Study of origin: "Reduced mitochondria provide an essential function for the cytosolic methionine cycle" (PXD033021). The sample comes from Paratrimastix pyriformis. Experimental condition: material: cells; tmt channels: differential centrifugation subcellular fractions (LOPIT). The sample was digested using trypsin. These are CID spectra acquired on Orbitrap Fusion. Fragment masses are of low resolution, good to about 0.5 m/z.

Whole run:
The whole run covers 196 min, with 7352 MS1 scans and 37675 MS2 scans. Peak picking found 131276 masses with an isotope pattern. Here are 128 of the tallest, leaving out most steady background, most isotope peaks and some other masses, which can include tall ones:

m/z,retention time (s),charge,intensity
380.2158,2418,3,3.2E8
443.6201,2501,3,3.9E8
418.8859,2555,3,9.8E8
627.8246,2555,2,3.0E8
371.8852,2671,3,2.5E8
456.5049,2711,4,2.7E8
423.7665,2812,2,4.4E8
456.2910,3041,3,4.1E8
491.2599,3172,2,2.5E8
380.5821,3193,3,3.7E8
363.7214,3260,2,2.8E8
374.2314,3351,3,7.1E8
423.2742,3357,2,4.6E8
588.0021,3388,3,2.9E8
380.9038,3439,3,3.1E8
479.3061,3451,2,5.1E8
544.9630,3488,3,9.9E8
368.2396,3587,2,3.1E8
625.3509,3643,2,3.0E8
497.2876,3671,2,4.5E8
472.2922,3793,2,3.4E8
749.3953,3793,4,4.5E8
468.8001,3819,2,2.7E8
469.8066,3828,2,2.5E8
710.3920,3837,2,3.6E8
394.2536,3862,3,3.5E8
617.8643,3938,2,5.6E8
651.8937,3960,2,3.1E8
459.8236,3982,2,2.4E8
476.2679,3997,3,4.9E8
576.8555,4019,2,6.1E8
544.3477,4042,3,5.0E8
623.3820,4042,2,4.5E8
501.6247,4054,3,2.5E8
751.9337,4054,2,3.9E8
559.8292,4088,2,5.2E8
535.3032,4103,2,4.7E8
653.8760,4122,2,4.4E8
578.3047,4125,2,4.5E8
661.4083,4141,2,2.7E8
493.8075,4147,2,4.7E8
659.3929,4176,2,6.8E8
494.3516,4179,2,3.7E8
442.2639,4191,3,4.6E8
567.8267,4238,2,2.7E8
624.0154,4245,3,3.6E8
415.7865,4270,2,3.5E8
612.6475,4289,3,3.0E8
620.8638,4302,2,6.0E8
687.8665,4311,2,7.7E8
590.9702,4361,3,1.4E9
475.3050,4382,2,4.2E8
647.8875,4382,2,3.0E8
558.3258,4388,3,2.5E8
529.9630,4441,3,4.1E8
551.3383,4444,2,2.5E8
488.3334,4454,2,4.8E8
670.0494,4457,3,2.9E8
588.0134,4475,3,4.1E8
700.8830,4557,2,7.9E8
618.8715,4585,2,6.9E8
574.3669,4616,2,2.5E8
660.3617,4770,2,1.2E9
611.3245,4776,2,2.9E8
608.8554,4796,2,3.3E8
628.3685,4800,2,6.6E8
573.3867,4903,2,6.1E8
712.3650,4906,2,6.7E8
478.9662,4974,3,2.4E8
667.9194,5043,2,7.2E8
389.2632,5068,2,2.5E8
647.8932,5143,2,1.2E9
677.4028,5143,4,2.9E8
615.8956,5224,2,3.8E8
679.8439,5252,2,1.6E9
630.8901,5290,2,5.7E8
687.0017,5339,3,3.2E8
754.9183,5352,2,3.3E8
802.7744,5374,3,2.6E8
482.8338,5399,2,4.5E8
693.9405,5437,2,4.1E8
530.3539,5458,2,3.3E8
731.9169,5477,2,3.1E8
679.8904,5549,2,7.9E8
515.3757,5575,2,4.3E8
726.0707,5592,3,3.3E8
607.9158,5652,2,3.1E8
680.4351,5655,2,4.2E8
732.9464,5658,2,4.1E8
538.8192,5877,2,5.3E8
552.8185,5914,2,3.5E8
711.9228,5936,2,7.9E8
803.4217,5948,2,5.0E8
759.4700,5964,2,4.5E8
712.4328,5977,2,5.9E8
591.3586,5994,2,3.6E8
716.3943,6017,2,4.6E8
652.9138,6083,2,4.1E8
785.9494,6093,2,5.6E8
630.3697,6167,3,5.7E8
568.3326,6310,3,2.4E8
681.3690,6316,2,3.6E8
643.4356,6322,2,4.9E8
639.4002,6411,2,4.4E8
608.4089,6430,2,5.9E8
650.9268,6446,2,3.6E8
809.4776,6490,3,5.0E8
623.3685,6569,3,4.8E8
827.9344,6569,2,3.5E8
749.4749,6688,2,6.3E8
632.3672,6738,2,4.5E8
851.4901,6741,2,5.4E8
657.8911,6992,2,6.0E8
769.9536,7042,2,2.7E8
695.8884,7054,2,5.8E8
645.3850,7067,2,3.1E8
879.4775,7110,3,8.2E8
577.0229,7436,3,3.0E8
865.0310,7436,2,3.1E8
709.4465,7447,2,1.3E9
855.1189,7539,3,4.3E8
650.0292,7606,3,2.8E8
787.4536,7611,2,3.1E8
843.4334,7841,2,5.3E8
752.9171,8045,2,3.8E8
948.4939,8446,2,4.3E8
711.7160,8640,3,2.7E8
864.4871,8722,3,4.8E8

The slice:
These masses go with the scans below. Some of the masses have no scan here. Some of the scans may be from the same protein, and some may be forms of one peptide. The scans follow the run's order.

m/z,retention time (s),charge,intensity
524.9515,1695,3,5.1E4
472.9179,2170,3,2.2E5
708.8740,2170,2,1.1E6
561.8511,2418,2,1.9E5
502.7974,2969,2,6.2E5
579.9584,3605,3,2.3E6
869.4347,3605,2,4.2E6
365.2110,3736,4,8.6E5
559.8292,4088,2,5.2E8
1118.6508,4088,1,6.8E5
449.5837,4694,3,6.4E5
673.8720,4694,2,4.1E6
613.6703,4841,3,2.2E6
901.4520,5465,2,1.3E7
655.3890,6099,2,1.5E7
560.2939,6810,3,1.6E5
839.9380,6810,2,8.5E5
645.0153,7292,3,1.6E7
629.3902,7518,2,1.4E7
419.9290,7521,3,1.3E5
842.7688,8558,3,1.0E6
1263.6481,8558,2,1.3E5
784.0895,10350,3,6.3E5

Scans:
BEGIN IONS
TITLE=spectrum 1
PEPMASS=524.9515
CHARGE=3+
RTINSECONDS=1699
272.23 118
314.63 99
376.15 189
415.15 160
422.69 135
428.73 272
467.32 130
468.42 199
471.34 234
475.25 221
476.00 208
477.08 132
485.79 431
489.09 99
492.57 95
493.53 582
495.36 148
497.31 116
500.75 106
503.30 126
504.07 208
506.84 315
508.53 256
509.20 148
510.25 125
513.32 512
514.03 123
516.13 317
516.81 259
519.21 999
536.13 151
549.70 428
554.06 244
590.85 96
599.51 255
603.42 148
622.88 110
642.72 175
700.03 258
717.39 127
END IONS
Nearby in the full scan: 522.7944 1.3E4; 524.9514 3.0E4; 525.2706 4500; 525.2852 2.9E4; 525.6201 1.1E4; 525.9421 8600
Matched peaks: 376.15 is y_3, 428.73 is b_7^2, 475.25 is y_4, 485.79 is b_8^2, 519.21 is prec-H2O^3, 549.70 is b_9^2, 599.51 is b_10^2, 603.42 is y_5, 700.03 is b_12^2, 717.39 is y_6
Top candidate: (tmt)-RGGAPSTNQVSNR, probability 98%
From: Membrane-associated protein (PAPYR_1043, A0ABQ8UVC9)

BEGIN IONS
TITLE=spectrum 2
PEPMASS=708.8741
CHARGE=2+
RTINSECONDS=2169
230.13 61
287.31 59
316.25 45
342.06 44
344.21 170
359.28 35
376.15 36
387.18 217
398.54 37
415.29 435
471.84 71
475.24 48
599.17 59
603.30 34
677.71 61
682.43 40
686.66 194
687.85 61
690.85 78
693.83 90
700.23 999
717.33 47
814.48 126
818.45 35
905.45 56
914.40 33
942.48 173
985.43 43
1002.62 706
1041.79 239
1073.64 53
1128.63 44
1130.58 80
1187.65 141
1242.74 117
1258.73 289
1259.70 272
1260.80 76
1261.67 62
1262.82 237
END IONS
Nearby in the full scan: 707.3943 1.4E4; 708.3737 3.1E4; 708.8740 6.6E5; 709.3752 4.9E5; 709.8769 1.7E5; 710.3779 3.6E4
Compared with scan 1, the neutral mass is about 156.10 Da lighter. Recurring here: that scan's y_3, y_4, y_5 and y_6.
Matched peaks: 287.31 is b_1, 316.25 is a_2, 344.21 is b_2, 376.15 is y_3, 387.18 is a_3, 415.29 is b_3, 475.24 is y_4, 603.30 is y_5, 682.43 is b_6-H2O, 700.23 is prec-H2O^2, 717.33 is y_6, 814.48 is b_7, 818.45 is y_7, 905.45 is y_8, 942.48 is b_8, 985.43 is y_9-NH3, 1002.62 is y_9, 1041.79 is b_9, 1073.64 is y_10, 1128.63 is b_10, 1130.58 is y_11, 1242.74 is b_11
Top candidate: (tmt)-GGAPSTNQVSNR, probability 99%
From: Membrane-associated protein (PAPYR_1043, A0ABQ8UVC9)

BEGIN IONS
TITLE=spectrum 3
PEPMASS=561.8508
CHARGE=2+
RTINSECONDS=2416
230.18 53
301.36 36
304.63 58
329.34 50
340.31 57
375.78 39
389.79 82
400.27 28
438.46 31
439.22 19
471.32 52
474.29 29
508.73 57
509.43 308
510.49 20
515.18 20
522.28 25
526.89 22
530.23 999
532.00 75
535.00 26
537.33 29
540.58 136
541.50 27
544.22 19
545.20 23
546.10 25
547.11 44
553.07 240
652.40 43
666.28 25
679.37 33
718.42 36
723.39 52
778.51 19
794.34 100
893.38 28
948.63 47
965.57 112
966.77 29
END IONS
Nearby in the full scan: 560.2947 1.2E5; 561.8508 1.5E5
Matched peaks: no assignments
Top candidate: unidentified

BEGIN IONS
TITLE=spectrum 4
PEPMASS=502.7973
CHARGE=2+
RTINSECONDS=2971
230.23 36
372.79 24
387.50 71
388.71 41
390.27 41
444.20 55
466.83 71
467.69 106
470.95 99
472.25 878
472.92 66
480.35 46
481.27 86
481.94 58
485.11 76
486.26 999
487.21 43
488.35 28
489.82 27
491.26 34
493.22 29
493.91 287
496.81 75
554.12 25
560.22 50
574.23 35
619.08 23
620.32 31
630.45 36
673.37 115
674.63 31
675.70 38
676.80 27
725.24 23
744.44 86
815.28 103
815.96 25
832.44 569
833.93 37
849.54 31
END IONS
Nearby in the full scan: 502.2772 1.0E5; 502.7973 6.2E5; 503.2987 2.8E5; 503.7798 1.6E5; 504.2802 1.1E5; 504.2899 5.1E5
Matched peaks: no assignments
Top candidate: unassigned

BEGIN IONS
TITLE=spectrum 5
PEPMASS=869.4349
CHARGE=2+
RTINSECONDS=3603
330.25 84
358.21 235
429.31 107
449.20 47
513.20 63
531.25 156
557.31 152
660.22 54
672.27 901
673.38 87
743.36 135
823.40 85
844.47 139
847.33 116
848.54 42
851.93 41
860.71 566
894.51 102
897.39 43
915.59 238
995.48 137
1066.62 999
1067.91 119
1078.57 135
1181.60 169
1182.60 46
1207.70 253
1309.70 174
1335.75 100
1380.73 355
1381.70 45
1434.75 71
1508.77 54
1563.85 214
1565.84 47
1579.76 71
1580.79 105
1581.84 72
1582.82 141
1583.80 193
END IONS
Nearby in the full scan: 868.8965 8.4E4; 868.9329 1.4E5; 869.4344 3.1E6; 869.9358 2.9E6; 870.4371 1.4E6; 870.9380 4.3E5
Matched peaks: 330.25 is a_1, 358.21 is b_1, 429.31 is b_2, 513.20 is y_4-H2O, 531.25 is y_4, 557.31 is b_3, 660.22 is y_5, 672.27 is b_4, 673.38 is b_4 iso1, 743.36 is b_5, 823.40 is y_6, 844.47 is b_6, 860.71 is prec-H2O^2, 894.51 is y_7, 897.39 is b_7-H2O, 915.59 is b_7, 995.48 is y_8, 1066.62 is y_9, 1078.57 is b_8, 1181.60 is y_10, 1182.60 is y_10 iso1, 1207.70 is b_9, 1309.70 is y_11, 1335.75 is b_10, 1380.73 is y_12, 1381.70 is y_12 iso1, 1434.75 is b_11, 1563.85 is b_12
Top candidate: (tmt)-QAQDATAYEQVER, probability 99%
From: 40S ribosomal protein S11 (PAPYR_2802, A0ABQ8UUB4)

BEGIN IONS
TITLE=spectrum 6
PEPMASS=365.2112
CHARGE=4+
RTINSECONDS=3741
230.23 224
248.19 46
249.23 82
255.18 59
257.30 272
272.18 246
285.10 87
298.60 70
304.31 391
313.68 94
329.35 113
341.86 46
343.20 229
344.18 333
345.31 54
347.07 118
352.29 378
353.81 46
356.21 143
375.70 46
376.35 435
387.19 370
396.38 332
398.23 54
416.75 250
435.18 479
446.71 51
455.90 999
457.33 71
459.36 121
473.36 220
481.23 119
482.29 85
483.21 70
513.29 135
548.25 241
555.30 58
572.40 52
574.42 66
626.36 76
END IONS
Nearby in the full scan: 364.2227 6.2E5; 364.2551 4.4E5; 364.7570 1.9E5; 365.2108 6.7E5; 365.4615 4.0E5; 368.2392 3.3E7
Matched peaks: 255.18 is b_2-NH3, 257.30 is y_2^2, 272.18 is b_2, 304.31 is y_5^3, 313.68 is y_3^2, 343.20 is b_5^2, 376.35 is y_1, 387.19 is y_4^2, 396.38 is y_7^3, 416.75 is b_6^2, 435.18 is b_3, 455.90 is y_5^2, 473.36 is b_7^2, 513.29 is y_2, 548.25 is b_4, 626.36 is y_3
Top candidate: RDYLHFIHK(tmt), probability 99%
From: 40S ribosomal protein S11 (PAPYR_2802, A0ABQ8UUB4)

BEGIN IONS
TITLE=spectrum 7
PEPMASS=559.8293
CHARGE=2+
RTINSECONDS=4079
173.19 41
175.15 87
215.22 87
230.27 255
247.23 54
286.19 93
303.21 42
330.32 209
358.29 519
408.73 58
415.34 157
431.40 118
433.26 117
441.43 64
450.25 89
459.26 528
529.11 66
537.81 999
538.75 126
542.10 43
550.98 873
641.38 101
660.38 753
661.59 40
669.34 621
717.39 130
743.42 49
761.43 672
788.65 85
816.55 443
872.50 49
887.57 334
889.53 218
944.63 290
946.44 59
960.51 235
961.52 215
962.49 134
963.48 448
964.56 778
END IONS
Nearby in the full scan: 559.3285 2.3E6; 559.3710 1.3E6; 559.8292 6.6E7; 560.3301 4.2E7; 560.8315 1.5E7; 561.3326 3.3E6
Matched peaks: 175.15 is y_1, 215.22 is y_2-NH3, 286.19 is y_3-NH3, 303.21 is y_3, 330.32 is a_1, 358.29 is b_1, 431.40 is a_2, 433.26 is y_4-NH3, 441.43 is b_2-H2O, 450.25 is y_4, 459.26 is b_2, 550.98 is prec-H2O^2, 660.38 is y_6, 669.34 is b_4, 743.42 is y_7-H2O, 761.43 is y_7, 816.55 is b_5, 887.57 is b_6, 944.63 is b_7
Top candidate: (tmt)-QTPIFAGR, probability 99%
From: 40S ribosomal protein S11 (PAPYR_2802, A0ABQ8UUB4)

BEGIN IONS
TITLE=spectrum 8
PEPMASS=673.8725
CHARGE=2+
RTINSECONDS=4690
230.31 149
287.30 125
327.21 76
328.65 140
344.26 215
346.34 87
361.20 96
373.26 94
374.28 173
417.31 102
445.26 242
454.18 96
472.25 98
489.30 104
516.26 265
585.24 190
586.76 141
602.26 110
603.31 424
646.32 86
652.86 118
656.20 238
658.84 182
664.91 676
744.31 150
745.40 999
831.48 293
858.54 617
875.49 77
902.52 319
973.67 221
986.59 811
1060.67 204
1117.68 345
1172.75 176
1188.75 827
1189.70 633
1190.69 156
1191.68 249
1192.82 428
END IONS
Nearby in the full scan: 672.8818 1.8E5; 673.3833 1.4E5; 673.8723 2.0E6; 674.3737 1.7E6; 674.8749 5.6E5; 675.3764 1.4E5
Matched peaks: 287.30 is b_1, 344.26 is y_2-NH3, 346.34 is a_2, 361.20 is y_2, 374.28 is b_2, 417.31 is a_3, 445.26 is b_3, 472.25 is y_3-NH3, 489.30 is y_3, 516.26 is b_4, 602.26 is y_4, 603.31 is b_5, 664.91 is prec-H2O^2, 744.31 is y_6, 745.40 is b_7, 831.48 is y_7, 858.54 is b_8, 902.52 is y_8, 973.67 is y_9, 986.59 is b_9, 1060.67 is y_10, 1172.75 is b_10
Top candidate: (tmt)-GSAASAALQWR, probability 99%
From: Membrane-associated protein (PAPYR_1043, A0ABQ8UVC9)

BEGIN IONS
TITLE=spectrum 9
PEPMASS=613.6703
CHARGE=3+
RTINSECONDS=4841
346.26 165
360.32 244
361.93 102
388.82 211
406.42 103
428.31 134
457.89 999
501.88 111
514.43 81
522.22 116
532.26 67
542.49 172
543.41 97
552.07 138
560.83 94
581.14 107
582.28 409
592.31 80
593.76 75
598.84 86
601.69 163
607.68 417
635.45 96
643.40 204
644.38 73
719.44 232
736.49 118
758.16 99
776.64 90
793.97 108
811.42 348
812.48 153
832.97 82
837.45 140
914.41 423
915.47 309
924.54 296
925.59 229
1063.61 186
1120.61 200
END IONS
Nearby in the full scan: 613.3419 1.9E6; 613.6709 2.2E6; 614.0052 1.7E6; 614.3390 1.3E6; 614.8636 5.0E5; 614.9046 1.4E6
Matched peaks: 360.32 is b_5^2, 388.82 is b_6^2, 428.31 is b_2, 501.88 is b_8^2, 522.22 is y_4, 532.26 is y_9^2, 560.83 is y_10^2, 582.28 is b_4, 593.76 is b_10-H2O^2, 607.68 is prec-H2O^3, 635.45 is y_5, 719.44 is b_5, 736.49 is y_6, 832.97 is b_14^2, 837.45 is y_7, 1063.61 is y_9, 1120.61 is y_10
Top candidate: (tmt)-VVPGHGPETTIAFER, probability 99%
From: MBL fold metallo-hydrolase (PAPYR_2316, A0ABQ8UWY1)

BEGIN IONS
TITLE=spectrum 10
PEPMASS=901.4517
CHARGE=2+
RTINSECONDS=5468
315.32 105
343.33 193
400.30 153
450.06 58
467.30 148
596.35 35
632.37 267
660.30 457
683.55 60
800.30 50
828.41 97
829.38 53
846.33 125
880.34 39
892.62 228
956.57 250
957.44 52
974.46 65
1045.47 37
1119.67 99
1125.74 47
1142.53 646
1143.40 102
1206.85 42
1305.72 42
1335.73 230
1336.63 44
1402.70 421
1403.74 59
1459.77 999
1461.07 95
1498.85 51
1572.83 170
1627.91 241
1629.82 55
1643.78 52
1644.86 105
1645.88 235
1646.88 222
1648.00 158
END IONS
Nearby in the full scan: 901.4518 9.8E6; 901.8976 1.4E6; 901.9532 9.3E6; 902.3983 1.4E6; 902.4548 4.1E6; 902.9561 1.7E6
Matched peaks: 315.32 is a_1, 343.33 is b_1, 400.30 is b_2, 467.30 is y_3, 596.35 is y_4, 632.37 is a_4, 660.30 is b_4, 828.41 is y_6-H2O or b_6, 846.33 is y_6, 892.62 is prec-H2O^2, 956.57 is b_7, 974.46 is y_7, 1045.47 is y_8, 1119.67 is b_8, 1142.53 is y_9, 1143.40 is y_9 iso1, 1206.85 is b_9, 1305.72 is y_10, 1335.73 is b_10, 1336.63 is b_10 iso1, 1402.70 is y_11, 1403.74 is y_11 iso1, 1459.77 is y_12, 1498.85 is b_11, 1627.91 is b_12
Top candidate: (tmt)-LGPYPAQYSEYER, probability 99%
From: Histidinol-phosphate aminotransferase (PAPYR_5272, A0ABQ8UK18)

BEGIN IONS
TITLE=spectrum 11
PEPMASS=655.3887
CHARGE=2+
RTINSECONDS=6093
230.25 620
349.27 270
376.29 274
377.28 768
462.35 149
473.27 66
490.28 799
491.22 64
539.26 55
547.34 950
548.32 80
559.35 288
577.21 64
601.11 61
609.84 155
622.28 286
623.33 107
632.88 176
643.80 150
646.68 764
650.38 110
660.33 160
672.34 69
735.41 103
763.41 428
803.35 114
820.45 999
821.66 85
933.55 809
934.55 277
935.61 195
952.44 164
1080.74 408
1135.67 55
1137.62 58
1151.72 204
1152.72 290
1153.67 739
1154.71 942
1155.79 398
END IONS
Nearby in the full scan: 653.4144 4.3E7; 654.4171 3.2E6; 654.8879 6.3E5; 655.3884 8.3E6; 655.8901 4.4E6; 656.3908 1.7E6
Matched peaks: 349.27 is a_1, 376.29 is y_1, 377.28 is b_1, 462.35 is a_2, 490.28 is y_2 or b_2, 547.34 is y_3, 548.32 is y_3 iso1, 622.28 is a_3, 646.68 is prec-H2O^2, 650.38 is b_3, 660.33 is y_4, 735.41 is a_4, 763.41 is b_4, 820.45 is y_5, 933.55 is y_6
Top candidate: (tmt)-FLC(cam)IGNK(tmt), probability 99%
From: Histidinol-phosphate aminotransferase (PAPYR_5272, A0ABQ8UK18)

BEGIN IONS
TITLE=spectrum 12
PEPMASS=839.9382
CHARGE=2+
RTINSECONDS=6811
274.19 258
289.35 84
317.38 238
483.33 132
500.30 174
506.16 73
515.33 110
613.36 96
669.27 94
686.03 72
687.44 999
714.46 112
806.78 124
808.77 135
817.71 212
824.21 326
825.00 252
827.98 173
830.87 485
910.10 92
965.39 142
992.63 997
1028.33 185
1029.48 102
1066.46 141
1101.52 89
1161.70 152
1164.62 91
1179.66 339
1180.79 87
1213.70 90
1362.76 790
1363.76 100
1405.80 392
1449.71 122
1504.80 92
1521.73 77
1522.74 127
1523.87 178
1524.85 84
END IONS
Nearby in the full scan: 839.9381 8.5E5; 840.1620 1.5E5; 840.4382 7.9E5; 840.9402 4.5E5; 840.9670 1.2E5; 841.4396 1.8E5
Matched peaks: 274.19 is y_2, 289.35 is a_1, 317.38 is b_1, 483.33 is y_4-NH3, 500.30 is y_4, 515.33 is b_3, 613.36 is y_5, 669.27 is b_5-H2O, 687.44 is b_5, 714.46 is y_6, 830.87 is prec-H2O^2, 965.39 is b_7, 992.63 is y_8, 1066.46 is b_8, 1161.70 is b_9-H2O, 1164.62 is y_10, 1179.66 is b_9, 1180.79 is b_9 iso1, 1362.76 is y_12, 1363.76 is y_12 iso1, 1405.80 is b_11, 1504.80 is b_12
Top candidate: (tmt)-SPTGDFMTLPEVR, probability 99%
From: Histidinol-phosphate aminotransferase (PAPYR_5272, A0ABQ8UK18)

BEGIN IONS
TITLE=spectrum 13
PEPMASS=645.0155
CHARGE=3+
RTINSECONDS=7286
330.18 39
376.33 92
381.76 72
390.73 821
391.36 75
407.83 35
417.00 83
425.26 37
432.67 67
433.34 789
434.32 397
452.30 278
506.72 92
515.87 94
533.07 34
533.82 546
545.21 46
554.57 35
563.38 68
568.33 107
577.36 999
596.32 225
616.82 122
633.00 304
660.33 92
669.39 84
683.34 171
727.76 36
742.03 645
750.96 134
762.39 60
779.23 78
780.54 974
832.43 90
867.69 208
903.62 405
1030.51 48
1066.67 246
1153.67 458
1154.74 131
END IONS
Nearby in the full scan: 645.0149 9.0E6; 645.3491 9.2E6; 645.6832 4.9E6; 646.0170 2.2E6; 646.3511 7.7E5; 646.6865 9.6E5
Matched peaks: no assignments
Top candidate: none found

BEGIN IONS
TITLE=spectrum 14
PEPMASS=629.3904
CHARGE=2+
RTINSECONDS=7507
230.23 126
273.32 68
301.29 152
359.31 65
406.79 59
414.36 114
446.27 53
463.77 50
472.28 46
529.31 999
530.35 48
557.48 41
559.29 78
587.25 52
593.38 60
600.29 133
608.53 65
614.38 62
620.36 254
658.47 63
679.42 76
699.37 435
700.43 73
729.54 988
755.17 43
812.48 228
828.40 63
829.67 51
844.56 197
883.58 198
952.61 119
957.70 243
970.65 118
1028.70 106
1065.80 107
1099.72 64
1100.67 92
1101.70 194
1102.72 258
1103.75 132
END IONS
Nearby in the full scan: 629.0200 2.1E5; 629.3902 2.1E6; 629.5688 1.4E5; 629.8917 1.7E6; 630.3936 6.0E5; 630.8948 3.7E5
Matched peaks: 273.32 is a_1, 301.29 is b_1, 414.36 is b_2, 446.27 is y_4, 529.31 is b_3, 530.35 is b_3 iso1, 559.29 is y_5, 600.29 is b_4, 620.36 is prec-H2O^2, 658.47 is y_6, 699.37 is b_5, 700.43 is b_5 iso1, 729.54 is y_7, 812.48 is b_6, 844.56 is y_8, 883.58 is b_7, 952.61 is b_8-H2O, 957.70 is y_9, 970.65 is b_8, 1065.80 is b_9-H2O
Top candidate: (tmt)-ALDAVIASLR, probability 99%
From: Histidinol-phosphate aminotransferase (PAPYR_5272, A0ABQ8UK18)

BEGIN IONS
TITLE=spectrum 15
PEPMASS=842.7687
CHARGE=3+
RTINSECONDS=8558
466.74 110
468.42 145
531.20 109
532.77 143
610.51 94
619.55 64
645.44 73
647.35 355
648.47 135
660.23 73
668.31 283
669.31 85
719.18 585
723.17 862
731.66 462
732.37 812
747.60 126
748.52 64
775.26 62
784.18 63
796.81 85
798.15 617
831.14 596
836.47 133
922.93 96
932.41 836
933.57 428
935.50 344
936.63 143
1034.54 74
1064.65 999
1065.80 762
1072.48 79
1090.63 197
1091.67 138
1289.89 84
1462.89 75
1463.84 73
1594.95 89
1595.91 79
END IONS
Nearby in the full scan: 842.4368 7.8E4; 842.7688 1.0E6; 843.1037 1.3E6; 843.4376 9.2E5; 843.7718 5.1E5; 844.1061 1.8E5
Matched peaks: 466.74 is y_8^2, 468.42 is b_7^2, 532.77 is b_8^2, 610.51 is y_11-H2O^2, 619.55 is y_11^2, 645.44 is b_10^2, 647.35 is y_5, 648.47 is y_5 iso1, 668.31 is b_4, 669.31 is b_4 iso1, 719.18 is b_11^2, 732.37 is y_13^2, 747.60 is b_12^2, 796.81 is y_14^2, 798.15 is b_13^2, 836.47 is b_6, 932.41 is y_8, 933.57 is y_8 iso1, 935.50 is b_7, 936.63 is b_7 iso1, 1064.65 is b_8, 1065.80 is b_8 iso1, 1072.48 is y_10-H2O, 1090.63 is y_10, 1091.67 is y_10 iso1, 1289.89 is b_10, 1462.89 is y_13, 1463.84 is y_13 iso1, 1594.95 is b_13, 1595.91 is b_13 iso1
Top candidate: (tmt)-FYGAPAVEPQFGTPSTPDFLR, probability 90%
From: Uncharacterized protein (PAPYR_177, A0ABQ8UVN8)

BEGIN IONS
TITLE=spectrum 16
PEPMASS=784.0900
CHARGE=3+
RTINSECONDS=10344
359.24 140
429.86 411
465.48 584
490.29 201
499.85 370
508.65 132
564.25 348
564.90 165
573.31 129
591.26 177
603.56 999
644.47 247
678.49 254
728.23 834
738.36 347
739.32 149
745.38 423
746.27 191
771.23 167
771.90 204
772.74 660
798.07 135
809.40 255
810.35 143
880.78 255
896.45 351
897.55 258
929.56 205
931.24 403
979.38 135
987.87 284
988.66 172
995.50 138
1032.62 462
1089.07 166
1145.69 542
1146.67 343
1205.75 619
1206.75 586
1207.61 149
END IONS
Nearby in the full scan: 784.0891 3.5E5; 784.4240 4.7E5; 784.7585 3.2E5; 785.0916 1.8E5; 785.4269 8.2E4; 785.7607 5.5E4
Matched peaks: 359.24 is y_3, 429.86 is b_6^2, 490.29 is y_4, 573.31 is y_5-H2O or b_9^2, 591.26 is y_5, 603.56 is y_11^2, 678.49 is b_11^2, 728.23 is b_12^2, 738.36 is y_6, 739.32 is y_6 iso1, 745.38 is b_5, 746.27 is b_5 iso1, 771.90 is b_13^2, 798.07 is b_14-H2O^2, 809.40 is y_7, 810.35 is y_7 iso1, 880.78 is b_15^2, 896.45 is y_8, 897.55 is y_8 iso1, 929.56 is b_7, 931.24 is b_16^2, 995.50 is y_9, 1089.07 is b_19^2, 1145.69 is b_9, 1146.67 is b_9 iso1, 1205.75 is y_11, 1206.75 is y_11 iso1
Top candidate: (tmt)-DTAEVLASEPLVSAFTMALR, probability 99%
From: Peroxisomal assembly protein PEX3 (PAPYR_5495, A0ABQ8UHP2)

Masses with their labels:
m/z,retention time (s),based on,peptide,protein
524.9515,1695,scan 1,(tmt)-RGGAPSTNQVSNR,Membrane-associated protein (A0ABQ8UVC9)
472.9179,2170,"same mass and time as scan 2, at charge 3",(tmt)-GGAPSTNQVSNR,Membrane-associated protein (A0ABQ8UVC9)
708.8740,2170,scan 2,(tmt)-GGAPSTNQVSNR,Membrane-associated protein (A0ABQ8UVC9)
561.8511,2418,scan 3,unknown,-
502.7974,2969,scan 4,unknown,-
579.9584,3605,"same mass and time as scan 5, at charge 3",(tmt)-QAQDATAYEQVER,40S ribosomal protein S11 (A0ABQ8UUB4)
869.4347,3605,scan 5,(tmt)-QAQDATAYEQVER,40S ribosomal protein S11 (A0ABQ8UUB4)
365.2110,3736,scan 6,RDYLHFIHK(tmt),40S ribosomal protein S11 (A0ABQ8UUB4)
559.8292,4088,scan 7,(tmt)-QTPIFAGR,40S ribosomal protein S11 (A0ABQ8UUB4)
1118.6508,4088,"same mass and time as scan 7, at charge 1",(tmt)-QTPIFAGR,40S ribosomal protein S11 (A0ABQ8UUB4)
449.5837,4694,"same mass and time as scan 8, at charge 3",(tmt)-GSAASAALQWR,Membrane-associated protein (A0ABQ8UVC9)
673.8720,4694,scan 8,(tmt)-GSAASAALQWR,Membrane-associated protein (A0ABQ8UVC9)
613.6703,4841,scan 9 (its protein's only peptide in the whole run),(tmt)-VVPGHGPETTIAFER,MBL fold metallo-hydrolase (A0ABQ8UWY1) (rests on one peptide)
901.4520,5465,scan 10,(tmt)-LGPYPAQYSEYER,Histidinol-phosphate aminotransferase (A0ABQ8UK18)
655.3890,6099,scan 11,(tmt)-FLC(cam)IGNK(tmt),Histidinol-phosphate aminotransferase (A0ABQ8UK18)
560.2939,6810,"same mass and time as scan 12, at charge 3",(tmt)-SPTGDFMTLPEVR,Histidinol-phosphate aminotransferase (A0ABQ8UK18)
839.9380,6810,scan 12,(tmt)-SPTGDFMTLPEVR,Histidinol-phosphate aminotransferase (A0ABQ8UK18)
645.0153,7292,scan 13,unknown,-
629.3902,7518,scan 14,(tmt)-ALDAVIASLR,Histidinol-phosphate aminotransferase (A0ABQ8UK18)
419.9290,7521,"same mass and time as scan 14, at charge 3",(tmt)-ALDAVIASLR,Histidinol-phosphate aminotransferase (A0ABQ8UK18)
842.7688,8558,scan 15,(tmt)-FYGAPAVEPQFGTPSTPDFLR,Uncharacterized protein (A0ABQ8UVN8)
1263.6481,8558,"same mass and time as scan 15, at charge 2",(tmt)-FYGAPAVEPQFGTPSTPDFLR,Uncharacterized protein (A0ABQ8UVN8)
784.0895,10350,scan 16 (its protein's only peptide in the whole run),(tmt)-DTAEVLASEPLVSAFTMALR,Peroxisomal assembly protein PEX3 (A0ABQ8UHP2) (rests on one peptide)

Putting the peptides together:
- Scans 1, 2 and 8: 3 peptides of Membrane-associated protein (PAPYR_1043, A0ABQ8UVC9). These scans cover residues 1486-1496 and 1546-1558 of its 1609 residues.
- Scans 5, 6 and 7: 3 peptides of 40S ribosomal protein S11 (PAPYR_2802, A0ABQ8UUB4). These scans cover residues 17-29, 34-41 and 110-118 of its 177 residues.
- Scans 10, 11, 12 and 14: 4 peptides of Histidinol-phosphate aminotransferase (PAPYR_5272, A0ABQ8UK18). These scans cover residues 41-50, 71-77, 103-115 and 143-155 of its 370 residues.